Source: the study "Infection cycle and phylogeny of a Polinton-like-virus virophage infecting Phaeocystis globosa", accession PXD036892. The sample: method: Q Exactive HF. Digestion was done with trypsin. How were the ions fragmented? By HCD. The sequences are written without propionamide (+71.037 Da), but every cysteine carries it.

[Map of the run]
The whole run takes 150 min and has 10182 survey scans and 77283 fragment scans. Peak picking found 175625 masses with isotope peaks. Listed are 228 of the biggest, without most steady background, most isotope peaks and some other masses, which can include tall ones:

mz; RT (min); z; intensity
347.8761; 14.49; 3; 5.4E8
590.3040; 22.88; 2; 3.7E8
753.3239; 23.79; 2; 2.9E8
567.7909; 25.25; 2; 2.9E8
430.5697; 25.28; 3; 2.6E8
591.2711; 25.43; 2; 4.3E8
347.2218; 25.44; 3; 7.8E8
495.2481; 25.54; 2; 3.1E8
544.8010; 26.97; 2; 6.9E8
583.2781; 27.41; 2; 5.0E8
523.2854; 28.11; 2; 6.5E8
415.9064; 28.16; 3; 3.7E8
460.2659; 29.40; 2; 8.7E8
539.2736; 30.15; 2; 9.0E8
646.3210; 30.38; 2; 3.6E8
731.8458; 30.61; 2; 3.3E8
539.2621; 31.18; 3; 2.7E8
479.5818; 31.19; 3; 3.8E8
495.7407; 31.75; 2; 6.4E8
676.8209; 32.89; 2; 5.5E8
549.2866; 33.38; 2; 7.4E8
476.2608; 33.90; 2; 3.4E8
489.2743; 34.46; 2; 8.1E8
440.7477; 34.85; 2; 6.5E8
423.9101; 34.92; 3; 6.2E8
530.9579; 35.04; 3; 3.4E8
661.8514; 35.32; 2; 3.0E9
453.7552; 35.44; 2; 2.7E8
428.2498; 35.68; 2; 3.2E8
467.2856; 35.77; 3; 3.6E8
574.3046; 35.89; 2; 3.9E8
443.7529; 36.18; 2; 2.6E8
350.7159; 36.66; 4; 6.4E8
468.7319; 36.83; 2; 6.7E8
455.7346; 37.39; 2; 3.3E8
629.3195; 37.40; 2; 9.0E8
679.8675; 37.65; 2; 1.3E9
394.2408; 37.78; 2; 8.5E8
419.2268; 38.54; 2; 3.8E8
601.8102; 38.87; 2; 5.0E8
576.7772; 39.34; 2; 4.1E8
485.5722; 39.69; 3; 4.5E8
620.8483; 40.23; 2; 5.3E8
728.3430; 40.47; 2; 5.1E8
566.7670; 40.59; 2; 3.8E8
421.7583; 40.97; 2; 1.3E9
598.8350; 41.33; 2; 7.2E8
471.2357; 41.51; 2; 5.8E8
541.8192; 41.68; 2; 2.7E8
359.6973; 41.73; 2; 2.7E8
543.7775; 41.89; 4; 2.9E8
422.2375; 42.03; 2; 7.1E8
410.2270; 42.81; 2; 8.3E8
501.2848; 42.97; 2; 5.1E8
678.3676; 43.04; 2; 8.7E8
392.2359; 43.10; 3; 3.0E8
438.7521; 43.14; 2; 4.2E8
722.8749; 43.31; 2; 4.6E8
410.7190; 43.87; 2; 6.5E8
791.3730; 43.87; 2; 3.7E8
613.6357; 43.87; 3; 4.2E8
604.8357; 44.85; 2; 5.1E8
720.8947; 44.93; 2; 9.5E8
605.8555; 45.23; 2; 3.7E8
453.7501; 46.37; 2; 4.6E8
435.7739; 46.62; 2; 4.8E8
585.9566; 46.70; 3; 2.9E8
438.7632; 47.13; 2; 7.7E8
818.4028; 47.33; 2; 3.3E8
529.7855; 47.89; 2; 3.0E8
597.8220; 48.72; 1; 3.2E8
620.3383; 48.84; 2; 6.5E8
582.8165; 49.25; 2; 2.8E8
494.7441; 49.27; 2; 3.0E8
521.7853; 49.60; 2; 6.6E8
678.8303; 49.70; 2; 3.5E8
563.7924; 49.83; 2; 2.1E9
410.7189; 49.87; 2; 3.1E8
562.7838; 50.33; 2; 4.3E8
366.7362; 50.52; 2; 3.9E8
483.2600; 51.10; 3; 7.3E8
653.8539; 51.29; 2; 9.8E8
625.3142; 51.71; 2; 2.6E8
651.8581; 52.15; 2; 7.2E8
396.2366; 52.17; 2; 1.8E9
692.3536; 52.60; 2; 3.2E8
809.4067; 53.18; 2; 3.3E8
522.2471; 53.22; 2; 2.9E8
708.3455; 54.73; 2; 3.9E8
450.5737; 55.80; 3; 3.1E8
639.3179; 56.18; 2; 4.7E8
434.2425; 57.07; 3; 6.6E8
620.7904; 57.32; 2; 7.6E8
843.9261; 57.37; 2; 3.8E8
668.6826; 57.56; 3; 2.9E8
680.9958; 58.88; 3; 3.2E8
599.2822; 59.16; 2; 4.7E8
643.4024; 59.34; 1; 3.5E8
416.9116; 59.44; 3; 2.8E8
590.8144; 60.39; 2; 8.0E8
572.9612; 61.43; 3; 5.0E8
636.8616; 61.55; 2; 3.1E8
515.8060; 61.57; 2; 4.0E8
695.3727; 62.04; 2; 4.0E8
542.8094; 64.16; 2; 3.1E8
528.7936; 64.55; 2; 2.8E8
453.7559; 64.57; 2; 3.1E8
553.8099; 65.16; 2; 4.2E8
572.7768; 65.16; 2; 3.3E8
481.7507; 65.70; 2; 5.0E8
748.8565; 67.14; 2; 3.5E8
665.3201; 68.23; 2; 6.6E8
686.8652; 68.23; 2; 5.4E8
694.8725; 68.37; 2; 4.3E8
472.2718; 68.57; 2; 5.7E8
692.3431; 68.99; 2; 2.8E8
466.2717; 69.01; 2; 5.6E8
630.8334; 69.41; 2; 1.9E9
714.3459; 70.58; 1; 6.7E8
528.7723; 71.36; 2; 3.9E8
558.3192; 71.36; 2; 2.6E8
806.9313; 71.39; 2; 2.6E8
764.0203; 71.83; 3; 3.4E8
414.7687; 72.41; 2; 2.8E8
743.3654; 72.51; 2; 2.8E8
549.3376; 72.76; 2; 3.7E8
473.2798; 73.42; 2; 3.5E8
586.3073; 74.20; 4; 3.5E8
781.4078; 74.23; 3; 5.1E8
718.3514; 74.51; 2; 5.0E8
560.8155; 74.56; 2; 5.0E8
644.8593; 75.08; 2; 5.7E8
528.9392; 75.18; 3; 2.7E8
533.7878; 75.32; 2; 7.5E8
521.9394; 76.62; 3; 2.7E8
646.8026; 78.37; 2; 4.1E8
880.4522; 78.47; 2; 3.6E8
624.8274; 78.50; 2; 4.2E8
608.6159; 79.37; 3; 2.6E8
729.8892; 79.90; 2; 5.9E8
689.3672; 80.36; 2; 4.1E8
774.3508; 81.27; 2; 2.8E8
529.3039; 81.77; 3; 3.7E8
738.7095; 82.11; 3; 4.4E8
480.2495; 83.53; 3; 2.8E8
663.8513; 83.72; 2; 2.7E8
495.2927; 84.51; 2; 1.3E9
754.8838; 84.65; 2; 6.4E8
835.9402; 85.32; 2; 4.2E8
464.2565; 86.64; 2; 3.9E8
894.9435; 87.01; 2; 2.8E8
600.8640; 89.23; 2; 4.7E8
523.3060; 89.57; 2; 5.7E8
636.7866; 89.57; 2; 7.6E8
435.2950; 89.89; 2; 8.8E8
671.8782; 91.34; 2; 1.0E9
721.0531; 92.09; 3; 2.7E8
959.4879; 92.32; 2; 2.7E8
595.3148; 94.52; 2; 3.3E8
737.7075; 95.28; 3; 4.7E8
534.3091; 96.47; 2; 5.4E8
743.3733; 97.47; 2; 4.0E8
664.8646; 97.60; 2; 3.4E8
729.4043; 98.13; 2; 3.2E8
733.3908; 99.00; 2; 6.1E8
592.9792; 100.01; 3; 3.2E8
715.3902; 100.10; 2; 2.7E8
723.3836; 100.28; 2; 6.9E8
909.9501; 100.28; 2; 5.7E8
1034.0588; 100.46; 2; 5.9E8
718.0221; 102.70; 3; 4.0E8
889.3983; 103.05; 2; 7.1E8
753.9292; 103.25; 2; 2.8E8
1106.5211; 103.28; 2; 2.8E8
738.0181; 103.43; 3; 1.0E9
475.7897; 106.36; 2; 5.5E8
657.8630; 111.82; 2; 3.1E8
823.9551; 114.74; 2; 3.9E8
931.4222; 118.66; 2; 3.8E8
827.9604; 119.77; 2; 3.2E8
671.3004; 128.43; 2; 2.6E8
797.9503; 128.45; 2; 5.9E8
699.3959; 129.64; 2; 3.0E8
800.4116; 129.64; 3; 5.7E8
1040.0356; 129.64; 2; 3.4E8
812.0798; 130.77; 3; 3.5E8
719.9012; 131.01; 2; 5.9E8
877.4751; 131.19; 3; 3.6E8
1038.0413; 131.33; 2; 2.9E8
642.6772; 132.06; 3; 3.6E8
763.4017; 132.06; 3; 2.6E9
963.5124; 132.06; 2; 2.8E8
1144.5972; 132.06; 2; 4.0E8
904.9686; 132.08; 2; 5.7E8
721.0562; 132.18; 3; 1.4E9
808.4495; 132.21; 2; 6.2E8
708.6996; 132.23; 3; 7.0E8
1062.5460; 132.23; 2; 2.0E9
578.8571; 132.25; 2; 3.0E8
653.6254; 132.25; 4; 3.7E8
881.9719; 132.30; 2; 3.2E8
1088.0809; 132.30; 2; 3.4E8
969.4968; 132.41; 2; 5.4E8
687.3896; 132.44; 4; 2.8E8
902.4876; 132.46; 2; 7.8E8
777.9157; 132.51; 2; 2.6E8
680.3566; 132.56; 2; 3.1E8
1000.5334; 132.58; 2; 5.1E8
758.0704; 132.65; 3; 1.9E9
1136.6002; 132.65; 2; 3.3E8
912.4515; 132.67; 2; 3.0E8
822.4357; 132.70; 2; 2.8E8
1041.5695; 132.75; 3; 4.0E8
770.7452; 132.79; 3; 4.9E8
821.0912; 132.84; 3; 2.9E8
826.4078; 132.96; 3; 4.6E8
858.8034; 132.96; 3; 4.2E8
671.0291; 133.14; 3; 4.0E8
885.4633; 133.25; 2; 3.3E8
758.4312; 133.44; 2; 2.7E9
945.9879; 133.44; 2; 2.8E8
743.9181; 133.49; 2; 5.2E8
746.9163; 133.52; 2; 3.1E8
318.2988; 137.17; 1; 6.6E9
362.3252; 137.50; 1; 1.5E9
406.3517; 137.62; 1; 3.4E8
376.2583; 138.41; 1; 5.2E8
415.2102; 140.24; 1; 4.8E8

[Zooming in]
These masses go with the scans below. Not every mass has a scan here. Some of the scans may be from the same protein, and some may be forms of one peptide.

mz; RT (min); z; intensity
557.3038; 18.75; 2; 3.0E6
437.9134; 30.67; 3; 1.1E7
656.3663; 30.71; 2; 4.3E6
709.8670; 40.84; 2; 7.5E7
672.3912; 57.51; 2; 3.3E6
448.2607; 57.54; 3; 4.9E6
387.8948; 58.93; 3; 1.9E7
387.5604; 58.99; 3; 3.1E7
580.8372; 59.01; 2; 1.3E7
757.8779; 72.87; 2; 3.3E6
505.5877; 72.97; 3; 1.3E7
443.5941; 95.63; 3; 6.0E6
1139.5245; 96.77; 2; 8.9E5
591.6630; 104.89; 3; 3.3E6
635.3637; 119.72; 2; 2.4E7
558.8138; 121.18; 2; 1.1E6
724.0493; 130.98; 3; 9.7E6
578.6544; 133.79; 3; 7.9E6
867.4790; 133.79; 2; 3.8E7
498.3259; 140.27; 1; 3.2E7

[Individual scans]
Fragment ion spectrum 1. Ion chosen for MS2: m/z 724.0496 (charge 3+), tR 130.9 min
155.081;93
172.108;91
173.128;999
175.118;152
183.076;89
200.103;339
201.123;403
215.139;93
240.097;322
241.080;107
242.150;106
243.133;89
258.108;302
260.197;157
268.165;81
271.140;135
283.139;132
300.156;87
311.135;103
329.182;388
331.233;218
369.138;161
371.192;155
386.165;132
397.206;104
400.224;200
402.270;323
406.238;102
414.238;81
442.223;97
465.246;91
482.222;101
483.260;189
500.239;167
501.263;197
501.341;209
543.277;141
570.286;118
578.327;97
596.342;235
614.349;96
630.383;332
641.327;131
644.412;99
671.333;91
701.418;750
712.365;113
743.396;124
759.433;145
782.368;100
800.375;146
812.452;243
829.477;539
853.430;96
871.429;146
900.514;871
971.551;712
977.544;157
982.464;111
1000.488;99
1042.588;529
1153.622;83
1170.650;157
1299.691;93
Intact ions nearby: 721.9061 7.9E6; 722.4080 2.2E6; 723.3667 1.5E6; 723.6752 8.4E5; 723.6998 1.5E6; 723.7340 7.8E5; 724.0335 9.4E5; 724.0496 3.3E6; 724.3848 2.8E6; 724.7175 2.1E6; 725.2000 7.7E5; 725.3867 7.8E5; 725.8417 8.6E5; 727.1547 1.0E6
Putative IDs:
1. SIQATLEQEQAAAQGE[+14.0157]VAALK [favoured]
Source protein: Uncharacterized protein (PANT1444_LOCUS3422, A0A7S0E4R2, Phaeocystis antarctica), if the peptide is right
Fragment ions:
155.081;93 ?
172.108;91 int QA-28
173.128;999 a2
175.118;152 ?
183.076;89 ?
200.103;339 int QA
201.123;403 b2
215.139;93 int TL
240.097;322 int EQ-18
241.080;107 ?
242.150;106 int IQ
243.133;89 int LE
258.108;302 int EQ
260.197;157 y2
268.165;81 ?
271.140;135 int QAA
283.139;132 ?
300.156;87 int GE[+14.0157]V
311.135;103 ?
329.182;388 b3
331.233;218 y3
369.138;161 ?
371.192;155 int LEQ
386.165;132 int QEQ
397.206;104 ?
400.224;200 b4
402.270;323 y4
406.238;102 y8-18^2+
414.238;81 int IQAT
442.223;97 ?
465.246;91 ?
482.222;101 ?
483.260;189 b5-18
500.239;167 ?
501.263;197 b5
501.341;209 y5
543.277;141 ?
570.286;118 ?
578.327;97 ?
596.342;235 b6-18
614.349;96 b6
630.383;332 ?
641.327;131 ?
644.412;99 ?
671.333;91 ?
701.418;750 y7
712.365;113 ?
743.396;124 b7
759.433;145 ?
782.368;100 ?
800.375;146 ?
812.452;243 y8-17
829.477;539 y8
853.430;96 ?
871.429;146 ?
900.514;871 y9
971.551;712 y10
977.544;157 ?
982.464;111 ?
1000.488;99 b9
1042.588;529 y11
1153.622;83 y12-17
1170.650;157 y12
1299.691;93 y13

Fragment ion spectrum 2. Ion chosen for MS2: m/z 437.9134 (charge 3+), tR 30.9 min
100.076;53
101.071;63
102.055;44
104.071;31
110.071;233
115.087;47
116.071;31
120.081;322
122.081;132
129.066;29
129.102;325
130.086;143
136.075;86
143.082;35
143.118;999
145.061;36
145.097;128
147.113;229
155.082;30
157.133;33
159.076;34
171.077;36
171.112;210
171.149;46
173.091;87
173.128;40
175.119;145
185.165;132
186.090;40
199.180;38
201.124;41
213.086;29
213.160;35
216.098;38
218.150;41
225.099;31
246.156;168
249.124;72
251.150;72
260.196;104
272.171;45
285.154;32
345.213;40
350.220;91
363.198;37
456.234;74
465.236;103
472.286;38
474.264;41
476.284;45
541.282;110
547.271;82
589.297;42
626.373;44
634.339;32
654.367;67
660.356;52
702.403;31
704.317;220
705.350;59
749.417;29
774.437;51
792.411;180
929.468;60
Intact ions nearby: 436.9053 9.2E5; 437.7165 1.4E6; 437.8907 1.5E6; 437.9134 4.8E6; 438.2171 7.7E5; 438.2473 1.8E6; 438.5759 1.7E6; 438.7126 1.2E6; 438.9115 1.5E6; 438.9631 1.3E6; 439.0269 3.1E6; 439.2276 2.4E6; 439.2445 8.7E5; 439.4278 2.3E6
Putative IDs: no reliable match

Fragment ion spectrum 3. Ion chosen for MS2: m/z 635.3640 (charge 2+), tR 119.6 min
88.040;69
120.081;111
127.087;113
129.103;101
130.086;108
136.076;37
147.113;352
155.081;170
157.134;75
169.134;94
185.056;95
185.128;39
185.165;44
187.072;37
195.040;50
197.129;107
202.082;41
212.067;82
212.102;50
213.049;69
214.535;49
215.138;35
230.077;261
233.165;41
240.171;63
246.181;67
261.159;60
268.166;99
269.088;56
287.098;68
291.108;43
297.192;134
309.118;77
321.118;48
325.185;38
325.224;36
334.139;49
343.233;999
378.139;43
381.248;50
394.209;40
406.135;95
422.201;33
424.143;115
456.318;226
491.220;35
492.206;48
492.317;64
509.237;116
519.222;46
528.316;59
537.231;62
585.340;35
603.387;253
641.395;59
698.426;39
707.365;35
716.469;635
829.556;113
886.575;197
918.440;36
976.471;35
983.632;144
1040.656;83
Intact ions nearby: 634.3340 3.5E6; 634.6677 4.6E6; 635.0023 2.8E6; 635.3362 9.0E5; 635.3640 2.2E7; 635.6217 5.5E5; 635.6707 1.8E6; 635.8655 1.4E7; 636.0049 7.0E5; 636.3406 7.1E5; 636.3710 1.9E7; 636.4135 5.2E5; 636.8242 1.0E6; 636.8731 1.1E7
Putative IDs:
1. DNGPGILFLPVK [secure]
Source protein: Transketolase-like pyrimidine-binding domain-containing protein (PANT1444_LOCUS12435, A0A6T7SKE6, Phaeocystis antarctica)
Fragment ions:
88.040;69 a1
120.081;111 immonium F
127.087;113 int GP-28
129.103;101 y1-18
130.086;108 y1-17
136.076;37 ?
147.113;352 y1
155.081;170 int GP
157.134;75 ?
169.134;94 int PV-28
185.056;95 ?
185.128;39 ?
185.165;44 ?
187.072;37 ?
195.040;50 ?
197.129;107 int PV
202.082;41 a2
212.067;82 b2-18
212.102;50 int GPG
213.049;69 b2-17
214.535;49 ?
215.138;35 ?
230.077;261 b2
233.165;41 int LF-28
240.171;63 ?
246.181;67 y2
261.159;60 int LF
268.166;99 int PGI
269.088;56 b3-18
287.098;68 b3
291.108;43 ?
297.192;134 ?
309.118;77 ?
321.118;48 ?
325.185;38 int GPGI
325.224;36 y3-18
334.139;49 ?
343.233;999 y3
378.139;43 ?
381.248;50 int PGIL
394.209;40 ?
406.135;95 ?
422.201;33 ?
424.143;115 b5-17
456.318;226 y4
491.220;35 ?
492.206;48 ?
492.317;64 y9^2+
509.237;116 ?
519.222;46 ?
528.316;59 int PGILF
537.231;62 b6-17
585.340;35 ?
603.387;253 y5
641.395;59 ?
698.426;39 ?
707.365;35 ?
716.469;635 y6
829.556;113 y7
886.575;197 y8
918.440;36 ?
976.471;35 ?
983.632;144 y9
1040.656;83 y10

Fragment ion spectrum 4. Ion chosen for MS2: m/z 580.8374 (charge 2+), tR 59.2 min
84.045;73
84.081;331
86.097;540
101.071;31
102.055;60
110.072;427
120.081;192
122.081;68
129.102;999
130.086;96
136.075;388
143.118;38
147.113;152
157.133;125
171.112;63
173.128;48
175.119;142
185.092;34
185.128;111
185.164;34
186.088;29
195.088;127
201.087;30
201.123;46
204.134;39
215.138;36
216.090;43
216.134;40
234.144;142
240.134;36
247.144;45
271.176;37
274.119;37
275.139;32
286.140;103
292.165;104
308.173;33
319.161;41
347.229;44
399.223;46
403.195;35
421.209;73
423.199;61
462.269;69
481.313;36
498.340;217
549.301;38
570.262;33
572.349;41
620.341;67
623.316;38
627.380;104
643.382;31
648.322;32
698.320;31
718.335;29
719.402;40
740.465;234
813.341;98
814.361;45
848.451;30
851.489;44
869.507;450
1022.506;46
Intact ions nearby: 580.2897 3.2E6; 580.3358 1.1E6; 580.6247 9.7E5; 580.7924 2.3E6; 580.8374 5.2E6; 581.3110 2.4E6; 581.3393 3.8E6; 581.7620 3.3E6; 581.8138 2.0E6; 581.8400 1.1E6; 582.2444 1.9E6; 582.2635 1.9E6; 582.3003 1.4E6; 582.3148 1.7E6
Putative IDs:
1. YKELEPLLR [secure]
Source protein: Uncharacterized protein (PANT1444_LOCUS4336, A0A7S0E676, Phaeocystis antarctica)
Fragment ions:
84.045;73 immonium E-18
84.081;331 immonium K-17
86.097;540 immonium L/I
101.071;31 ?
102.055;60 immonium E
110.072;427 ?
120.081;192 ?
122.081;68 ?
129.102;999 ?
130.086;96 ?
136.075;388 immonium Y
143.118;38 ?
147.113;152 ?
157.133;125 ?
171.112;63 ?
173.128;48 ?
175.119;142 y1
185.092;34 ?
185.128;111 ?
185.164;34 ?
186.088;29 ?
195.088;127 ?
201.087;30 ?
201.123;46 ?
204.134;39 ?
215.138;36 ?
216.090;43 ?
216.134;40 ?
234.144;142 ?
240.134;36 ?
247.144;45 ?
271.176;37 y2-17
274.119;37 ?
275.139;32 b2-17
286.140;103 ?
292.165;104 b2
308.173;33 ?
319.161;41 ?
347.229;44 ?
399.223;46 ?
403.195;35 b3-18
421.209;73 b3
423.199;61 ?
462.269;69 ?
481.313;36 y4-17
498.340;217 y4
549.301;38 ?
570.262;33 ?
572.349;41 ?
620.341;67 ?
623.316;38 ?
627.380;104 y5
643.382;31 ?
648.322;32 ?
698.320;31 ?
718.335;29 ?
719.402;40 ?
740.465;234 y6
813.341;98 ?
814.361;45 ?
848.451;30 ?
851.489;44 y7-18
869.507;450 y7
1022.506;46 ?

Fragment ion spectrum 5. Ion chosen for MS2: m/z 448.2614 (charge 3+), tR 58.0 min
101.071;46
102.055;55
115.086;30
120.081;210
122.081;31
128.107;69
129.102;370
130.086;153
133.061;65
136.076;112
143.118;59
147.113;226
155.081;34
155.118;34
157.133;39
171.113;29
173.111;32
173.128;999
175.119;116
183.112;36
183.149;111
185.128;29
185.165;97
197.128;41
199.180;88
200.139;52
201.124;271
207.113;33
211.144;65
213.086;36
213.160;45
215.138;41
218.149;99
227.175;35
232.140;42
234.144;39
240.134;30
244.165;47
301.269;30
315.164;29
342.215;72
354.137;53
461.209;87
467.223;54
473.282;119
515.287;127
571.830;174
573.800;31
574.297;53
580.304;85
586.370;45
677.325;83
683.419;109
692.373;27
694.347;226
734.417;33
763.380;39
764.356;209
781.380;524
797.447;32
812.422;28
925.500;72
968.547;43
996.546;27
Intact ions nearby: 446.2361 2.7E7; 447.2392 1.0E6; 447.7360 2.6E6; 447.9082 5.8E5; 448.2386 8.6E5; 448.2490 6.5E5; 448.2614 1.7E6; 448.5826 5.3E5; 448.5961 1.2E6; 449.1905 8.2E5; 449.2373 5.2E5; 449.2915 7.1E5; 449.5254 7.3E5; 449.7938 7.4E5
Putative IDs:
1. SILLDRELGQAK [probable]
Source protein: Transketolase-like pyrimidine-binding domain-containing protein (PANT1444_LOCUS12435, A0A6T7SKE6, Phaeocystis antarctica)
Fragment ions:
101.071;46 immonium Q
102.055;55 immonium E
115.086;30 ?
120.081;210 ?
122.081;31 ?
128.107;69 ?
129.102;370 y1-18
130.086;153 y1-17
133.061;65 ?
136.076;112 ?
143.118;59 ?
147.113;226 y1
155.081;34 ?
155.118;34 ?
157.133;39 ?
171.113;29 ?
173.111;32 ?
173.128;999 a2
175.119;116 ?
183.112;36 b2-18
183.149;111 ?
185.128;29 ?
185.165;97 ?
197.128;41 ?
199.180;88 ?
200.139;52 y2-18
201.124;271 b2
207.113;33 ?
211.144;65 ?
213.086;36 ?
213.160;45 ?
215.138;41 ?
218.149;99 y2
227.175;35 ?
232.140;42 ?
234.144;39 ?
240.134;30 ?
244.165;47 ?
301.269;30 ?
315.164;29 ?
342.215;72 ?
354.137;53 ?
461.209;87 ?
467.223;54 ?
473.282;119 ?
515.287;127 y9^2+
571.830;174 y10^2+
573.800;31 ?
574.297;53 ?
580.304;85 ?
586.370;45 ?
677.325;83 ?
683.419;109 ?
692.373;27 ?
694.347;226 ?
734.417;33 ?
763.380;39 ?
764.356;209 ?
781.380;524 ?
797.447;32 ?
812.422;28 ?
925.500;72 ?
968.547;43 ?
996.546;27 ?

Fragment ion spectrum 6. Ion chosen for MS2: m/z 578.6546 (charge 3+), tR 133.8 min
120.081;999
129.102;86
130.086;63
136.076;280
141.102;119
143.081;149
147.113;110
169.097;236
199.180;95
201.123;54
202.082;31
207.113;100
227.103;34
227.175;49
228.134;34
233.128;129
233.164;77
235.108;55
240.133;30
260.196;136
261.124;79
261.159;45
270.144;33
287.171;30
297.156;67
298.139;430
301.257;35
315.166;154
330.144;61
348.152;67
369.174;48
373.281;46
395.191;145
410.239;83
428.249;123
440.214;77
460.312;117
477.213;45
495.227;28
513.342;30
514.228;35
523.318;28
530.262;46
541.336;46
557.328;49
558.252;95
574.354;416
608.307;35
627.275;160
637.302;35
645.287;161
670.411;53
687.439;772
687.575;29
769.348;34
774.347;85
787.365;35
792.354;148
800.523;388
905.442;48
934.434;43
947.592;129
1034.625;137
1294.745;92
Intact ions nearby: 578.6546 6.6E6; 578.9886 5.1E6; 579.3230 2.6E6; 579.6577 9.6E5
Putative IDs:
1. AAPAEPYSFLINSLLK [secure]
Source protein: Uncharacterized protein (PANT1444_LOCUS3422, A0A7S0E4R2, Phaeocystis antarctica)
Fragment ions:
120.081;999 immonium F
129.102;86 y1-18
130.086;63 y1-17
136.076;280 immonium Y
141.102;119 int AP-28
143.081;149 b2
147.113;110 y1
169.097;236 int AP
199.180;95 int LI-28
201.123;54 int SL
202.082;31 int NS
207.113;100 int SF-28
227.103;34 int EP
227.175;49 int LI
228.134;34 int IN
233.128;129 int PY-28
233.164;77 int FL-28
235.108;55 int SF
240.133;30 b3
260.196;136 y2
261.124;79 int PY
261.159;45 int FL
270.144;33 ?
287.171;30 ?
297.156;67 int INS-18
298.139;430 int PAE
301.257;35 ?
315.166;154 int INS
330.144;61 ?
348.152;67 ?
369.174;48 int APAE
373.281;46 y3
395.191;145 int PAEP
410.239;83 ?
428.249;123 int LINS
440.214;77 b5
460.312;117 y4
477.213;45 ?
495.227;28 int PYSF
513.342;30 ?
514.228;35 ?
523.318;28 ?
530.262;46 ?
541.336;46 ?
557.328;49 y5-17
558.252;95 int PAEPY
574.354;416 y5
608.307;35 int PYSFL
627.275;160 ?
637.302;35 ?
645.287;161 int PAEPYS
670.411;53 y6-17
687.439;772 y6
687.575;29 ?
769.348;34 b8-18
774.347;85 ?
787.365;35 b8
792.354;148 ?
800.523;388 y7
905.442;48 ?
934.434;43 b9
947.592;129 y8
1034.625;137 y9
1294.745;92 y11

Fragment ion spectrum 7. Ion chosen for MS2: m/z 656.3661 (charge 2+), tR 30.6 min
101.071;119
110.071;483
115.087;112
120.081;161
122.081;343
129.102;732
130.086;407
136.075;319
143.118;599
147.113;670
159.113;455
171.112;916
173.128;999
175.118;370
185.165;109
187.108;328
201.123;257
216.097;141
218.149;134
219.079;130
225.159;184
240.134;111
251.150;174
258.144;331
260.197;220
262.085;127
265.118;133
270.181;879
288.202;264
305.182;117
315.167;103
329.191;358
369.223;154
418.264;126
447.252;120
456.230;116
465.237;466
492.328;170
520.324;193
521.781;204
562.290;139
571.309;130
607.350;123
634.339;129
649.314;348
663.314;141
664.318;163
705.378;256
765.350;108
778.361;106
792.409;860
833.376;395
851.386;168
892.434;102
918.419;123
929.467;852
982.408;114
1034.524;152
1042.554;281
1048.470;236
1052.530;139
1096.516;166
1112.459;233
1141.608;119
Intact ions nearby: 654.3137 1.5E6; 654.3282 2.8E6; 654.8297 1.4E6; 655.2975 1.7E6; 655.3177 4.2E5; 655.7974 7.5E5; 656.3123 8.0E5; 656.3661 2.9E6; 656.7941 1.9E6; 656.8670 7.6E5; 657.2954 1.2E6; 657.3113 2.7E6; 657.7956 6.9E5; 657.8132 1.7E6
Putative IDs: no peptide assigned

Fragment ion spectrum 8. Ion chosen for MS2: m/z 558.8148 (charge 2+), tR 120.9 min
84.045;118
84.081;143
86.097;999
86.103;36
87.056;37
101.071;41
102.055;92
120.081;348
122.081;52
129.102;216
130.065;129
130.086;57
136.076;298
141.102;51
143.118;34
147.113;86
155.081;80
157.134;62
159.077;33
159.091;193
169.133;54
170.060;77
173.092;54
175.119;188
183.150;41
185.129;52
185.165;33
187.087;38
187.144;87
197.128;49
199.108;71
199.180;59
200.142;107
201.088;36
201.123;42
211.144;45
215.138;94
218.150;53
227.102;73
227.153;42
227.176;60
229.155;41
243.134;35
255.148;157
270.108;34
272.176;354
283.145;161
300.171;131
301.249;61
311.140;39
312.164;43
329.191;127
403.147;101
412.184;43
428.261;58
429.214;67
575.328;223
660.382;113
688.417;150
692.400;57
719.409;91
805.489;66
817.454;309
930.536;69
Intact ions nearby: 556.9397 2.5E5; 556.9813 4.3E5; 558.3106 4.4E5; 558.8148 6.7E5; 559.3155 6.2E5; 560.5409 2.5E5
Putative IDs:
1. WLEIFVPGR [secure]
Source protein: UTP--glucose-1-phosphate uridylyltransferase (PANT1444_LOCUS14082, A0A7S0EY20, Phaeocystis antarctica)
Fragment ions:
84.045;118 immonium E-18
84.081;143 ?
86.097;999 immonium L/I
86.103;36 ?
87.056;37 ?
101.071;41 ?
102.055;92 immonium E
120.081;348 immonium F
122.081;52 ?
129.102;216 ?
130.065;129 ?
130.086;57 ?
136.076;298 ?
141.102;51 ?
143.118;34 ?
147.113;86 ?
155.081;80 int PG
157.134;62 ?
159.077;33 ?
159.091;193 immonium W
169.133;54 int VP-28
170.060;77 ?
173.092;54 ?
175.119;188 y1
183.150;41 ?
185.129;52 ?
185.165;33 ?
187.087;38 ?
187.144;87 ?
197.128;49 int VP
199.108;71 ?
199.180;59 ?
200.142;107 ?
201.088;36 ?
201.123;42 ?
211.144;45 ?
215.138;94 int LE-28
218.150;53 ?
227.102;73 ?
227.153;42 ?
227.176;60 ?
229.155;41 ?
243.134;35 int LE
255.148;157 ?
270.108;34 ?
272.176;354 a2
283.145;161 ?
300.171;131 b2
301.249;61 ?
311.140;39 ?
312.164;43 y3-17
329.191;127 y3
403.147;101 ?
412.184;43 ?
428.261;58 y4
429.214;67 b3
575.328;223 y5
660.382;113 ?
688.417;150 y6
692.400;57 ?
719.409;91 ?
805.489;66 ?
817.454;309 y7
930.536;69 y8

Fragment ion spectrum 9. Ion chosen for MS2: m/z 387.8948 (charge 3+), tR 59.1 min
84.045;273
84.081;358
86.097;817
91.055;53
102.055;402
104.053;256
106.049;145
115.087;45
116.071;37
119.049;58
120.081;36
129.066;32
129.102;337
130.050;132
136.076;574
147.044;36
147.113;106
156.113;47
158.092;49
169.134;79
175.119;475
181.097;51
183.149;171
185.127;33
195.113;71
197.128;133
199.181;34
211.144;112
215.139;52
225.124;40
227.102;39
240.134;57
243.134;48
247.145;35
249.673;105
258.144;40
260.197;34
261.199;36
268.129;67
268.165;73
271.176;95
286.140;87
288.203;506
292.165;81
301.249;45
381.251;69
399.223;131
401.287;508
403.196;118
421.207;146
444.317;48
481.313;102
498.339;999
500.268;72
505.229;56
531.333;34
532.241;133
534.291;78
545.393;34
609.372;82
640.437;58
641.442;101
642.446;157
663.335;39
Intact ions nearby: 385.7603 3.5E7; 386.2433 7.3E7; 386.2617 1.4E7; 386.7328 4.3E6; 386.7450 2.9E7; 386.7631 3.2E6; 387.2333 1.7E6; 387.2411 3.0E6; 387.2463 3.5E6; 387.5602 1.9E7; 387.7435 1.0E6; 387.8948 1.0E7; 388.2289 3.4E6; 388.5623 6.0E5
Putative IDs:
1. YKELEPLLR as its M+1 isotope [secure]
Source protein: Uncharacterized protein (PANT1444_LOCUS4336, A0A7S0E676, Phaeocystis antarctica)
Fragment ions:
84.045;273 immonium E-18
84.081;358 immonium K-17
86.097;817 immonium L/I
91.055;53 ?
102.055;402 immonium E
104.053;256 ?
106.049;145 ?
115.087;45 ?
116.071;37 ?
119.049;58 ?
120.081;36 ?
129.066;32 ?
129.102;337 ?
130.050;132 ?
136.076;574 immonium Y
147.044;36 ?
147.113;106 ?
156.113;47 ?
158.092;49 y1-17
169.134;79 ?
175.119;475 y1
181.097;51 ?
183.149;171 int PL-28
185.127;33 ?
195.113;71 ?
197.128;133 ?
199.181;34 ?
211.144;112 int PL
215.139;52 int EL-28
225.124;40 int EL-18
227.102;39 int EP
240.134;57 int KE-18
243.134;48 int EL
247.145;35 ?
249.673;105 y4^2+
258.144;40 int KE
260.197;34 ?
261.199;36 ?
268.129;67 ?
268.165;73 ?
271.176;95 y2-17
286.140;87 ?
288.203;506 y2
292.165;81 b2
301.249;45 ?
381.251;69 ?
399.223;131 ?
401.287;508 y3
403.196;118 b3-18
421.207;146 b3
444.317;48 ?
481.313;102 y4-17
498.339;999 y4
500.268;72 int KELE
505.229;56 ?
531.333;34 ?
532.241;133 ?
534.291;78 b4
545.393;34 ?
609.372;82 y5-18
640.437;58 ?
641.442;101 ?
642.446;157 ?
663.335;39 b5

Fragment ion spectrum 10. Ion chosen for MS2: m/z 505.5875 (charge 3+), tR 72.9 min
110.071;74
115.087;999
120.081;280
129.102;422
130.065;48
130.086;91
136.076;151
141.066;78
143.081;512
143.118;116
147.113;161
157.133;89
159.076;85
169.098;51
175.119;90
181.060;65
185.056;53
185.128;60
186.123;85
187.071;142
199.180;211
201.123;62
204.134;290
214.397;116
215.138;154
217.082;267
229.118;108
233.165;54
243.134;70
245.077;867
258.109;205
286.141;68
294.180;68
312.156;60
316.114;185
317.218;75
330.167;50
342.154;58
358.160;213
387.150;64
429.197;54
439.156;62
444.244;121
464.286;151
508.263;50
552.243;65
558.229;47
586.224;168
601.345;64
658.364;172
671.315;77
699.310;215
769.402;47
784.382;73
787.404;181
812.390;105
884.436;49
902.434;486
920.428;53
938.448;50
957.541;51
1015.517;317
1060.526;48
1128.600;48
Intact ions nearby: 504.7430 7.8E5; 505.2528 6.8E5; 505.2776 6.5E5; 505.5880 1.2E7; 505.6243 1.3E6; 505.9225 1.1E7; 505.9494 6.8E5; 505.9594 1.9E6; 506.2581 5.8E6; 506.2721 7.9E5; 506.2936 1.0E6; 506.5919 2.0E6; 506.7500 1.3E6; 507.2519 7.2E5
Putative IDs:
1. AADEIIDEGHFIGK [secure]
Source protein: Transketolase-like pyrimidine-binding domain-containing protein (PANT1444_LOCUS12435, A0A6T7SKE6, Phaeocystis antarctica)
Fragment ions:
110.071;74 immonium H
115.087;999 a2
120.081;280 immonium F
129.102;422 y1-18
130.065;48 ?
130.086;91 y1-17
136.076;151 ?
141.066;78 ?
143.081;512 b2
143.118;116 ?
147.113;161 y1
157.133;89 ?
159.076;85 int AD-28
169.098;51 ?
175.119;90 ?
181.060;65 ?
185.056;53 ?
185.128;60 ?
186.123;85 y2-18
187.071;142 int AD
199.180;211 ?
201.123;62 int ID-28
204.134;290 y2
214.397;116 ?
215.138;154 int EI-28
217.082;267 int DE-28
229.118;108 int ID
233.165;54 ?
243.134;70 int EI
245.077;867 int DE
258.109;205 b3
286.141;68 ?
294.180;68 ?
312.156;60 ?
316.114;185 int ADE
317.218;75 y3
330.167;50 ?
342.154;58 int GHF
358.160;213 int DEI
387.150;64 b4
429.197;54 int ADEI
439.156;62 int DEGH
444.244;121 ?
464.286;151 y4
508.263;50 y9^2+
552.243;65 ?
558.229;47 ?
586.224;168 ?
601.345;64 y5
658.364;172 y6
671.315;77 ?
699.310;215 ?
769.402;47 y7-18
784.382;73 ?
787.404;181 y7
812.390;105 ?
884.436;49 ?
902.434;486 y8
920.428;53 ?
938.448;50 ?
957.541;51 ?
1015.517;317 y9
1060.526;48 ?
1128.600;48 y10

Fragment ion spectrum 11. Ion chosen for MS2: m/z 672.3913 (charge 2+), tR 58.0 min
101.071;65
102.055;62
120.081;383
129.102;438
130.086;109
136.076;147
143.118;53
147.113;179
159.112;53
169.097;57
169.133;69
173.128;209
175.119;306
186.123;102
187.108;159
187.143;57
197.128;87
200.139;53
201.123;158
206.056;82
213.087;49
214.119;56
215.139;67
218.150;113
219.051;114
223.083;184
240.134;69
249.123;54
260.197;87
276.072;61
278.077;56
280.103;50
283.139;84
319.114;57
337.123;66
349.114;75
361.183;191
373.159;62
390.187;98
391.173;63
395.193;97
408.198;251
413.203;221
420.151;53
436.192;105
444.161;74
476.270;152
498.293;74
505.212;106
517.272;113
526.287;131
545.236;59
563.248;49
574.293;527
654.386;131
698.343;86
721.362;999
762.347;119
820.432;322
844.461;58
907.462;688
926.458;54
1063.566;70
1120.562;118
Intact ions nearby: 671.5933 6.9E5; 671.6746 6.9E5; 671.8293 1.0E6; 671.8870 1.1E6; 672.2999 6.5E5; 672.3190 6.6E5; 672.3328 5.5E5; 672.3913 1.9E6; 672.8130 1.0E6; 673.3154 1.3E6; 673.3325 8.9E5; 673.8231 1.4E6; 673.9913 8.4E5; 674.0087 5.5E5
Putative IDs:
1. SILLDRELGQAK as its M+1 isotope [outside chance]
Source protein: Transketolase-like pyrimidine-binding domain-containing protein (PANT1444_LOCUS12435, A0A6T7SKE6, Phaeocystis antarctica), if the peptide is right
Fragment ions:
101.071;65 immonium Q
102.055;62 immonium E
120.081;383 ?
129.102;438 y1-18
130.086;109 y1-17
136.076;147 ?
143.118;53 ?
147.113;179 y1
159.112;53 ?
169.097;57 ?
169.133;69 ?
173.128;209 a2
175.119;306 ?
186.123;102 ?
187.108;159 ?
187.143;57 ?
197.128;87 ?
200.139;53 y2-18
201.123;158 b2
206.056;82 ?
213.087;49 ?
214.119;56 ?
215.139;67 ?
218.150;113 y2
219.051;114 ?
223.083;184 ?
240.134;69 ?
249.123;54 ?
260.197;87 ?
276.072;61 ?
278.077;56 ?
280.103;50 ?
283.139;84 ?
319.114;57 ?
337.123;66 ?
349.114;75 ?
361.183;191 ?
373.159;62 ?
390.187;98 ?
391.173;63 ?
395.193;97 ?
408.198;251 ?
413.203;221 ?
420.151;53 ?
436.192;105 ?
444.161;74 ?
476.270;152 ?
498.293;74 ?
505.212;106 ?
517.272;113 ?
526.287;131 ?
545.236;59 ?
563.248;49 ?
574.293;527 ?
654.386;131 ?
698.343;86 ?
721.362;999 ?
762.347;119 ?
820.432;322 ?
844.461;58 ?
907.462;688 ?
926.458;54 ?
1063.566;70 ?
1120.562;118 ?

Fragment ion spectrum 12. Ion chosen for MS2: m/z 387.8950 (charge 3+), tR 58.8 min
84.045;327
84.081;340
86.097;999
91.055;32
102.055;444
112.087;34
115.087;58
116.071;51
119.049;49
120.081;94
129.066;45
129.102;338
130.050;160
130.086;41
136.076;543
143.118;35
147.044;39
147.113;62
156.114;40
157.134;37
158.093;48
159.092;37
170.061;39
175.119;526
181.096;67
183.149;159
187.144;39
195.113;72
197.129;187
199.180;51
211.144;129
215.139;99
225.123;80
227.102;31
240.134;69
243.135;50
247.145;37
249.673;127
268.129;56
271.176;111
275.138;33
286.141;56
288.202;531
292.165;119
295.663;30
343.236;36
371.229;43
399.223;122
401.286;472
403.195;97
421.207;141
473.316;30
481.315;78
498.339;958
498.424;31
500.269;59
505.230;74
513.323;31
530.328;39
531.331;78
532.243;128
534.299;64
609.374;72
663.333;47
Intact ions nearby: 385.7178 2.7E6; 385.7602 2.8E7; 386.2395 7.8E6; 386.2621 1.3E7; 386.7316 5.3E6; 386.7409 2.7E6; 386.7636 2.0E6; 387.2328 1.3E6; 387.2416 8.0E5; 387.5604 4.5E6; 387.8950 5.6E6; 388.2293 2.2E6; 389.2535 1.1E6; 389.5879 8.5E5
Putative IDs:
1. YKELEPLLR as its M+1 isotope [secure]
Source protein: Uncharacterized protein (PANT1444_LOCUS4336, A0A7S0E676, Phaeocystis antarctica)
Fragment ions:
84.045;327 immonium E-18
84.081;340 immonium K-17
86.097;999 immonium L/I
91.055;32 ?
102.055;444 immonium E
112.087;34 immonium R-17
115.087;58 ?
116.071;51 ?
119.049;49 ?
120.081;94 ?
129.066;45 ?
129.102;338 ?
130.050;160 ?
130.086;41 ?
136.076;543 immonium Y
143.118;35 ?
147.044;39 ?
147.113;62 ?
156.114;40 ?
157.134;37 ?
158.093;48 y1-17
159.092;37 ?
170.061;39 ?
175.119;526 y1
181.096;67 ?
183.149;159 int PL-28
187.144;39 ?
195.113;72 ?
197.129;187 ?
199.180;51 ?
211.144;129 int PL
215.139;99 int EL-28
225.123;80 int EL-18
227.102;31 int EP
240.134;69 ?
243.135;50 int EL
247.145;37 ?
249.673;127 y4^2+
268.129;56 ?
271.176;111 y2-17
275.138;33 b2-17
286.141;56 ?
288.202;531 y2
292.165;119 b2
295.663;30 ?
343.236;36 ?
371.229;43 int KEL
399.223;122 ?
401.286;472 y3
403.195;97 b3-18
421.207;141 b3
473.316;30 ?
481.315;78 y4-17
498.339;958 y4
498.424;31 ?
500.269;59 int KELE
505.230;74 ?
513.323;31 ?
530.328;39 ?
531.331;78 ?
532.243;128 ?
534.299;64 ?
609.374;72 y5-18
663.333;47 b5

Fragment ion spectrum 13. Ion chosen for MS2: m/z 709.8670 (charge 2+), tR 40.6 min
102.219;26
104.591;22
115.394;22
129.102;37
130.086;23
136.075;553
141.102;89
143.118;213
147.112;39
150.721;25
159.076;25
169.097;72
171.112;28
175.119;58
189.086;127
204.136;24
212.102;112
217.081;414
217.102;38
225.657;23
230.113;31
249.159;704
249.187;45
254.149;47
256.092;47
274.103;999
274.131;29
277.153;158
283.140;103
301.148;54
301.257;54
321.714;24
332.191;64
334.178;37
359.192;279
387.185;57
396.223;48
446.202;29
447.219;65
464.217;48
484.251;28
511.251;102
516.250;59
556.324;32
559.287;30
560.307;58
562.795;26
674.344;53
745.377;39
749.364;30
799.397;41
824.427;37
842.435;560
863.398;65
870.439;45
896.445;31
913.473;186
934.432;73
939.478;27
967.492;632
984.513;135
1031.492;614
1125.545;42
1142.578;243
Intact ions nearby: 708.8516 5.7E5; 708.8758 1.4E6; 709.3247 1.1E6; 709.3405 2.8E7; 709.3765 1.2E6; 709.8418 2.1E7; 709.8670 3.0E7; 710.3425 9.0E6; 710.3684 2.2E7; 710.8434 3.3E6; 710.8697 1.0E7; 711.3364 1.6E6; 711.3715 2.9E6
Putative IDs:
1. YIGTAAPANIDGQK [secure]
Source protein: Uncharacterized protein (PANT1444_LOCUS4336, A0A7S0E676, Phaeocystis antarctica)
Fragment ions:
102.219;26 ?
104.591;22 ?
115.394;22 ?
129.102;37 y1-18
130.086;23 y1-17
136.075;553 immonium Y
141.102;89 int AP-28
143.118;213 int IG-28
147.112;39 y1
150.721;25 ?
159.076;25 int GT
169.097;72 int AP
171.112;28 int IG
175.119;58 ?
189.086;127 ?
204.136;24 ?
212.102;112 int GTA-18
217.081;414 ?
217.102;38 ?
225.657;23 ?
230.113;31 int GTA
249.159;704 a2
249.187;45 ?
254.149;47 ?
256.092;47 ?
274.103;999 ?
274.131;29 ?
277.153;158 b2
283.140;103 int PAN
301.148;54 int GTAA
301.257;54 ?
321.714;24 ?
332.191;64 y3
334.178;37 b3
359.192;279 ?
387.185;57 ?
396.223;48 int PANI
446.202;29 ?
447.219;65 y4
464.217;48 ?
484.251;28 y10-17^2+
511.251;102 int PANID
516.250;59 ?
556.324;32 ?
559.287;30 b6-18
560.307;58 y5
562.795;26 y12-18^2+
674.344;53 b7
745.377;39 b8
749.364;30 ?
799.397;41 ?
824.427;37 y8-18
842.435;560 y8
863.398;65 ?
870.439;45 ?
896.445;31 y9-17
913.473;186 y9
934.432;73 ?
939.478;27 ?
967.492;632 y10-17
984.513;135 y10
1031.492;614 ?
1125.545;42 y12-17
1142.578;243 y12
Probably co-isolated: SEGIPANEM[+15.9949]NALR (2+), giving 175.119 -> y1, 217.081 -> b2, 274.103 -> b3, 387.185 -> b4, 749.364 -> y6, 863.398 -> y7, 1031.492 -> y9

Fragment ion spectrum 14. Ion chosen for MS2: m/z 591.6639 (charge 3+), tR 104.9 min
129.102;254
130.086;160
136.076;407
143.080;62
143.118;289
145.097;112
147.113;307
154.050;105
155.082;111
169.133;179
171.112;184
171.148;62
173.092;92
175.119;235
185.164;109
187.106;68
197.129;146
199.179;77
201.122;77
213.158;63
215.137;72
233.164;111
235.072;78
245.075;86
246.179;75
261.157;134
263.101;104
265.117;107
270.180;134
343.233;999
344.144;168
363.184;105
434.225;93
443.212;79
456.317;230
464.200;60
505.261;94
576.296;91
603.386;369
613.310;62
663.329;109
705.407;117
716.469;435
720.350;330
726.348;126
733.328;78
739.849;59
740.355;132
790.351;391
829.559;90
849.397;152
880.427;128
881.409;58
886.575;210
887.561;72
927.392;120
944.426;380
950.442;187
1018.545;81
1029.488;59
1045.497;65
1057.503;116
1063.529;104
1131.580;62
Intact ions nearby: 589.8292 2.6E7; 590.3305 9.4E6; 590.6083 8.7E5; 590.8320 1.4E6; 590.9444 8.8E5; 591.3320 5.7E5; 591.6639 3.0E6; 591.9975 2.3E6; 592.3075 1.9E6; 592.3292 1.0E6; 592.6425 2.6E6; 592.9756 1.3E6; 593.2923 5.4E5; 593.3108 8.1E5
Compared with scan 3, this peptide measures about 503.26 Da heavier. Shared peaks include that scan's y1, y2, y3, y4, y5, y6, y7 and y8. Moved by the same mass: that scan's b2 to 733.328 (b6 here), b3 to 790.351 (b7 here).
Putative IDs:
1. SM[+15.9949]IRDNGPGILFLPVK [secure]
Source protein: Transketolase-like pyrimidine-binding domain-containing protein (PANT1444_LOCUS12435, A0A6T7SKE6, Phaeocystis antarctica)
Fragment ions:
129.102;254 y1-18
130.086;160 y1-17
136.076;407 ?
143.080;62 ?
143.118;289 int GI-28
145.097;112 ?
147.113;307 y1
154.050;105 ?
155.082;111 int GP
169.133;179 int PV-28
171.112;184 int GI
171.148;62 ?
173.092;92 ?
175.119;235 ?
185.164;109 ?
187.106;68 ?
197.129;146 int PV
199.179;77 ?
201.122;77 ?
213.158;63 ?
215.137;72 ?
233.164;111 ?
235.072;78 b2
245.075;86 ?
246.179;75 y2
261.157;134 ?
263.101;104 ?
265.117;107 ?
270.180;134 ?
343.233;999 y3
344.144;168 ?
363.184;105 ?
434.225;93 ?
443.212;79 ?
456.317;230 y4
464.200;60 b9-17^2+
505.261;94 ?
576.296;91 ?
603.386;369 y5
613.310;62 ?
663.329;109 ?
705.407;117 ?
716.469;435 y6
720.350;330 ?
726.348;126 b7-64
733.328;78 b6
739.849;59 ?
740.355;132 ?
790.351;391 b7
829.559;90 y7
849.397;152 ?
880.427;128 b9-64
881.409;58 ?
886.575;210 y8
887.561;72 ?
927.392;120 b9-17
944.426;380 b9
950.442;187 ?
1018.545;81 ?
1029.488;59 ?
1045.497;65 ?
1057.503;116 b10
1063.529;104 ?
1131.580;62 ?

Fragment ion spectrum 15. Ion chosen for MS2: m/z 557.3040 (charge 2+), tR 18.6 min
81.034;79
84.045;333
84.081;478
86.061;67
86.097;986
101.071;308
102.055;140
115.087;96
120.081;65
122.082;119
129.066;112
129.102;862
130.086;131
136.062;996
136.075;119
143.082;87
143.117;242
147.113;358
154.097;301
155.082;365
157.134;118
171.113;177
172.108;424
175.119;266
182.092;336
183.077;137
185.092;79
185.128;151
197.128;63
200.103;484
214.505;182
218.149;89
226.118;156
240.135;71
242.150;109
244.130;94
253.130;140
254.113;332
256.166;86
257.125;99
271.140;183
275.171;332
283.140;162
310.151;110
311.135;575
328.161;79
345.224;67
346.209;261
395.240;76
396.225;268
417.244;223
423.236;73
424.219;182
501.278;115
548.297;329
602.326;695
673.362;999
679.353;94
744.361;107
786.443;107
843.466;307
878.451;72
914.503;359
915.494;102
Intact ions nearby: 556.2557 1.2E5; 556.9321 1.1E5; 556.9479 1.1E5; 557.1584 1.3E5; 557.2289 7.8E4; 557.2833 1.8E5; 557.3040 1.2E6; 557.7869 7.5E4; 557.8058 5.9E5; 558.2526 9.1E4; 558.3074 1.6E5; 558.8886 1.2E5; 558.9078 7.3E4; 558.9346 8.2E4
Putative IDs:
1. AAQVAQQAAQK [secure]
Source protein: Uncharacterized protein (PANT1444_LOCUS18327, A0A7S0HYT6, Phaeocystis antarctica)
Fragment ions:
81.034;79 ?
84.045;333 immonium Q-17
84.081;478 immonium K-17
86.061;67 ?
86.097;986 ?
101.071;308 immonium Q
102.055;140 ?
115.087;96 a2
120.081;65 ?
122.082;119 ?
129.066;112 ?
129.102;862 y1-18
130.086;131 y1-17
136.062;996 ?
136.075;119 ?
143.082;87 b2
143.117;242 ?
147.113;358 y1
154.097;301 ?
155.082;365 ?
157.134;118 ?
171.113;177 ?
172.108;424 ?
175.119;266 ?
182.092;336 ?
183.077;137 ?
185.092;79 ?
185.128;151 ?
197.128;63 ?
200.103;484 ?
214.505;182 ?
218.149;89 ?
226.118;156 ?
240.135;71 ?
242.150;109 ?
244.130;94 ?
253.130;140 b3-18
254.113;332 b3-17
256.166;86 ?
257.125;99 ?
271.140;183 b3
275.171;332 y2
283.140;162 ?
310.151;110 ?
311.135;575 ?
328.161;79 int AQQ
345.224;67 ?
346.209;261 y3
395.240;76 ?
396.225;268 ?
417.244;223 y4
423.236;73 b5-18
424.219;182 b5-17
501.278;115 ?
548.297;329 parent-18^2+
602.326;695 ?
673.362;999 y6
679.353;94 b7-18
744.361;107 ?
786.443;107 ?
843.466;307 y8
878.451;72 ?
914.503;359 ?
915.494;102 ?

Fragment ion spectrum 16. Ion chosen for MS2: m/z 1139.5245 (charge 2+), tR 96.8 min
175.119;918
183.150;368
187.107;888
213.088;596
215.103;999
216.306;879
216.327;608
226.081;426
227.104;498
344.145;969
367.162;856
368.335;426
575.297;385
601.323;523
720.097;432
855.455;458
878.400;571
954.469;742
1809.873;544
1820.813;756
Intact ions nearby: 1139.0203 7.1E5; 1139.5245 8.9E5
Putative IDs: not identified

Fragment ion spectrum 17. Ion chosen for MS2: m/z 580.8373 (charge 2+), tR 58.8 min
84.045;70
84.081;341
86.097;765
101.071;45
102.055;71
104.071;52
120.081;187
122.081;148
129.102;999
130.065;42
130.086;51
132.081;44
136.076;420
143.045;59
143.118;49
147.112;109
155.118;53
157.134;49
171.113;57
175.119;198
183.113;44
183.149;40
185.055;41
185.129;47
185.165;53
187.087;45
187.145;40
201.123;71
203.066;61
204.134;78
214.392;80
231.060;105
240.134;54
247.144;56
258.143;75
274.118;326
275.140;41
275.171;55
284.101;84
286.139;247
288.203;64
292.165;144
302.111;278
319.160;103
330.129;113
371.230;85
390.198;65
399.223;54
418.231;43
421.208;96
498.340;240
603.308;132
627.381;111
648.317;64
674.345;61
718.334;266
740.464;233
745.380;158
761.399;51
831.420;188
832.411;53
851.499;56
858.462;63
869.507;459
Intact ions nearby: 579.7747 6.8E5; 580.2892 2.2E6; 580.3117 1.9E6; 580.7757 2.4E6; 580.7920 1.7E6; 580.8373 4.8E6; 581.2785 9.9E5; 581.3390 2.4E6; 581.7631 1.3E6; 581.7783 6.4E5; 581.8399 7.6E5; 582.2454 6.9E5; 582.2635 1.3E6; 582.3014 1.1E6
Same precursor as scan 4 and at about the same time. Recurring here: scan 4's b2, b3, y1, y4, y5, y6 and y7.
Putative IDs:
1. YKELEPLLR [secure]
Source protein: Uncharacterized protein (PANT1444_LOCUS4336, A0A7S0E676, Phaeocystis antarctica)
Fragment ions:
84.045;70 immonium E-18
84.081;341 immonium K-17
86.097;765 immonium L/I
101.071;45 ?
102.055;71 immonium E
104.071;52 ?
120.081;187 ?
122.081;148 ?
129.102;999 ?
130.065;42 ?
130.086;51 ?
132.081;44 ?
136.076;420 immonium Y
143.045;59 ?
143.118;49 ?
147.112;109 ?
155.118;53 ?
157.134;49 ?
171.113;57 ?
175.119;198 y1
183.113;44 ?
183.149;40 ?
185.055;41 ?
185.129;47 ?
185.165;53 ?
187.087;45 ?
187.145;40 ?
201.123;71 ?
203.066;61 ?
204.134;78 ?
214.392;80 ?
231.060;105 ?
240.134;54 ?
247.144;56 ?
258.143;75 ?
274.118;326 ?
275.140;41 b2-17
275.171;55 ?
284.101;84 ?
286.139;247 ?
288.203;64 y2
292.165;144 b2
302.111;278 ?
319.160;103 ?
330.129;113 ?
371.230;85 int KEL
390.198;65 ?
399.223;54 ?
418.231;43 ?
421.208;96 b3
498.340;240 y4
603.308;132 ?
627.381;111 y5
648.317;64 ?
674.345;61 ?
718.334;266 ?
740.464;233 y6
745.380;158 ?
761.399;51 ?
831.420;188 ?
832.411;53 ?
851.499;56 y7-18
858.462;63 ?
869.507;459 y7

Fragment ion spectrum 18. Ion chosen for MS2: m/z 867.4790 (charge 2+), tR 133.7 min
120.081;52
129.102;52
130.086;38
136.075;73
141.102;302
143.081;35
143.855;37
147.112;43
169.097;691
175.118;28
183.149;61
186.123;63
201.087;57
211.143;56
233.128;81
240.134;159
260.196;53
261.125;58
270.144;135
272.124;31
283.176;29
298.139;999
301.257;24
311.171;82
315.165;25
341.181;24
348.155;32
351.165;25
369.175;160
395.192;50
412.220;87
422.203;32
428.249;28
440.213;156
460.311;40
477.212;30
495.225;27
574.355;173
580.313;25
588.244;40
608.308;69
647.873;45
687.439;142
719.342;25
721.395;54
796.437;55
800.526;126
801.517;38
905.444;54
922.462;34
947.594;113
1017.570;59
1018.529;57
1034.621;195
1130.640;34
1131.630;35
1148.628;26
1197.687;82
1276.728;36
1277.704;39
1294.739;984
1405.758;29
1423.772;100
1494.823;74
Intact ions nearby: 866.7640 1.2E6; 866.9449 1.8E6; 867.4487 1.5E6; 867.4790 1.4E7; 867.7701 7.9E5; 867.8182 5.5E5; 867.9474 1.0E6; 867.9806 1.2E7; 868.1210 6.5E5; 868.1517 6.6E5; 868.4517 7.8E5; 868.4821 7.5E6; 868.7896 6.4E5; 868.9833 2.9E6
Same neutral mass as scan 6, at another charge and at about the same time. The peaks in common include that scan's y2, y4, y5, y6, y7, y8, y9 and y11.
Putative IDs:
1. AAPAEPYSFLINSLLK [secure]
Source protein: Uncharacterized protein (PANT1444_LOCUS3422, A0A7S0E4R2, Phaeocystis antarctica)
Fragment ions:
120.081;52 immonium F
129.102;52 y1-18
130.086;38 y1-17
136.075;73 immonium Y
141.102;302 int AP-28
143.081;35 b2
143.855;37 ?
147.112;43 y1
169.097;691 int AP
175.118;28 ?
183.149;61 ?
186.123;63 ?
201.087;57 int AE
211.143;56 ?
233.128;81 int PY-28
240.134;159 b3
260.196;53 y2
261.125;58 int PY
270.144;135 ?
272.124;31 ?
283.176;29 a4
298.139;999 int PAE
301.257;24 ?
311.171;82 b4
315.165;25 int INS
341.181;24 ?
348.155;32 int PYS
351.165;25 ?
369.175;160 int APAE
395.192;50 int PAEP
412.220;87 a5
422.203;32 b5-18
428.249;28 int LINS
440.213;156 b5
460.311;40 y4
477.212;30 ?
495.225;27 int PYSF
574.355;173 y5
580.313;25 ?
588.244;40 ?
608.308;69 int PYSFL
647.873;45 y11^2+
687.439;142 y6
719.342;25 ?
721.395;54 int PYSFLI
796.437;55 y14^2+
800.526;126 y7
801.517;38 ?
905.444;54 ?
922.462;34 ?
947.594;113 y8
1017.570;59 ?
1018.529;57 ?
1034.621;195 y9
1130.640;34 ?
1131.630;35 ?
1148.628;26 ?
1197.687;82 y10
1276.728;36 y11-18
1277.704;39 y11-17
1294.739;984 y11
1405.758;29 y12-18
1423.772;100 y12
1494.823;74 y13

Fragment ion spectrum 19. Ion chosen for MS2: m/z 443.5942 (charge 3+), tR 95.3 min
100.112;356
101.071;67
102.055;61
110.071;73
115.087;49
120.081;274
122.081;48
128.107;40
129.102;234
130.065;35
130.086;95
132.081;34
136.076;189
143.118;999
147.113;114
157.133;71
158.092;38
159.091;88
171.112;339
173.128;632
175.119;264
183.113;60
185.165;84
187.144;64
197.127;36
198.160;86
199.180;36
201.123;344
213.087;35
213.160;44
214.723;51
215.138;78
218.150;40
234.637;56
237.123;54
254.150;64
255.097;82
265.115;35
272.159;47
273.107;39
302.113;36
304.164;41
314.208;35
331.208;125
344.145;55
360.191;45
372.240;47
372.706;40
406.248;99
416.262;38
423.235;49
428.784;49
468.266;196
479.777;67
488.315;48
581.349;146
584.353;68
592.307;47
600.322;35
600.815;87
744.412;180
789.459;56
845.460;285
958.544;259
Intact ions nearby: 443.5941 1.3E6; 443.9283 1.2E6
Putative IDs:
1. AVTVLTYLHGVR [secure]
Source protein: Transketolase-like pyrimidine-binding domain-containing protein (PANT1444_LOCUS12435, A0A6T7SKE6, Phaeocystis antarctica)
Fragment ions:
100.112;356 ?
101.071;67 ?
102.055;61 ?
110.071;73 immonium H
115.087;49 ?
120.081;274 ?
122.081;48 ?
128.107;40 ?
129.102;234 ?
130.065;35 ?
130.086;95 ?
132.081;34 ?
136.076;189 immonium Y
143.118;999 a2
147.113;114 ?
157.133;71 ?
158.092;38 y1-17
159.091;88 ?
171.112;339 b2
173.128;632 int VT-28
175.119;264 y1
183.113;60 int VT-18
185.165;84 int VL-28
187.144;64 int LT-28
197.127;36 int LT-18
198.160;86 ?
199.180;36 ?
201.123;344 int VT
213.087;35 ?
213.160;44 int VL
214.723;51 ?
215.138;78 int LT
218.150;40 ?
234.637;56 y4^2+
237.123;54 int TY-28
254.150;64 b3-18
255.097;82 ?
265.115;35 int TY
272.159;47 b3
273.107;39 ?
302.113;36 ?
304.164;41 ?
314.208;35 int TVL
331.208;125 y3
344.145;55 ?
360.191;45 ?
372.240;47 ?
372.706;40 y6^2+
406.248;99 ?
416.262;38 ?
423.235;49 y7^2+
428.784;49 ?
468.266;196 y4
479.777;67 y8^2+
488.315;48 ?
581.349;146 y5
584.353;68 ?
592.307;47 ?
600.322;35 ?
600.815;87 ?
744.412;180 y6
789.459;56 ?
845.460;285 y7
958.544;259 y8

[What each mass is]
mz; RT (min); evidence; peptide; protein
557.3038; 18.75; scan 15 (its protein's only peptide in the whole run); AAQVAQQAAQK; Uncharacterized protein (A0A7S0HYT6) (rests on one peptide)
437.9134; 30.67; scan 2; unassigned; -
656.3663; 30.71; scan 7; unassigned; -
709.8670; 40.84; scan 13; YIGTAAPANIDGQK; Uncharacterized protein (A0A7S0E676)
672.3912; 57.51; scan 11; SILLDRELGQAK as its M+1 isotope (only a guess); Transketolase-like pyrimidine-binding domain-containing protein (A0A6T7SKE6), if the peptide is right
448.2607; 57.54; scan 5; SILLDRELGQAK; Transketolase-like pyrimidine-binding domain-containing protein (A0A6T7SKE6)
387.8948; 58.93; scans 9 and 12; YKELEPLLR as its M+1 isotope; Uncharacterized protein (A0A7S0E676)
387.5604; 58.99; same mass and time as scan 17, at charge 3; YKELEPLLR; Uncharacterized protein (A0A7S0E676)
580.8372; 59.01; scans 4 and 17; YKELEPLLR; Uncharacterized protein (A0A7S0E676)
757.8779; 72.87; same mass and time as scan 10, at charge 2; AADEIIDEGHFIGK; Transketolase-like pyrimidine-binding domain-containing protein (A0A6T7SKE6)
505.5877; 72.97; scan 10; AADEIIDEGHFIGK; Transketolase-like pyrimidine-binding domain-containing protein (A0A6T7SKE6)
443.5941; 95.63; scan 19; AVTVLTYLHGVR; Transketolase-like pyrimidine-binding domain-containing protein (A0A6T7SKE6)
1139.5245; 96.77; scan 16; unassigned; -
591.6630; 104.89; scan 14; SM[+15.9949]IRDNGPGILFLPVK; Transketolase-like pyrimidine-binding domain-containing protein (A0A6T7SKE6)
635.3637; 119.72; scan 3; DNGPGILFLPVK; Transketolase-like pyrimidine-binding domain-containing protein (A0A6T7SKE6)
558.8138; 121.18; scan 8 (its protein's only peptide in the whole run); WLEIFVPGR; UTP--glucose-1-phosphate uridylyltransferase (A0A7S0EY20) (rests on one peptide)
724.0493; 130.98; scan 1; SIQATLEQEQAAAQGE[+14.0157]VAALK (uncertain); Uncharacterized protein (A0A7S0E4R2), if the peptide is right
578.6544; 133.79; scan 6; AAPAEPYSFLINSLLK; Uncharacterized protein (A0A7S0E4R2)
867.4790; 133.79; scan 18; AAPAEPYSFLINSLLK; Uncharacterized protein (A0A7S0E4R2)
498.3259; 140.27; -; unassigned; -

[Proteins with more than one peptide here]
- Scans 3, 5, 10, 14 and 19: 5 peptides of Transketolase-like pyrimidine-binding domain-containing protein (PANT1444_LOCUS12435, A0A6T7SKE6, Phaeocystis antarctica). These scans cover residues 234-245, 525-538, 633-648 and 684-695 of its 808 residues. Scan 11 may belong here too.
- Scans 4, 9, 12, 13 and 17: 2 peptides of Uncharacterized protein (PANT1444_LOCUS4336, A0A7S0E676, Phaeocystis antarctica). These scans cover residues 97-110 and 255-263 of its 283 residues.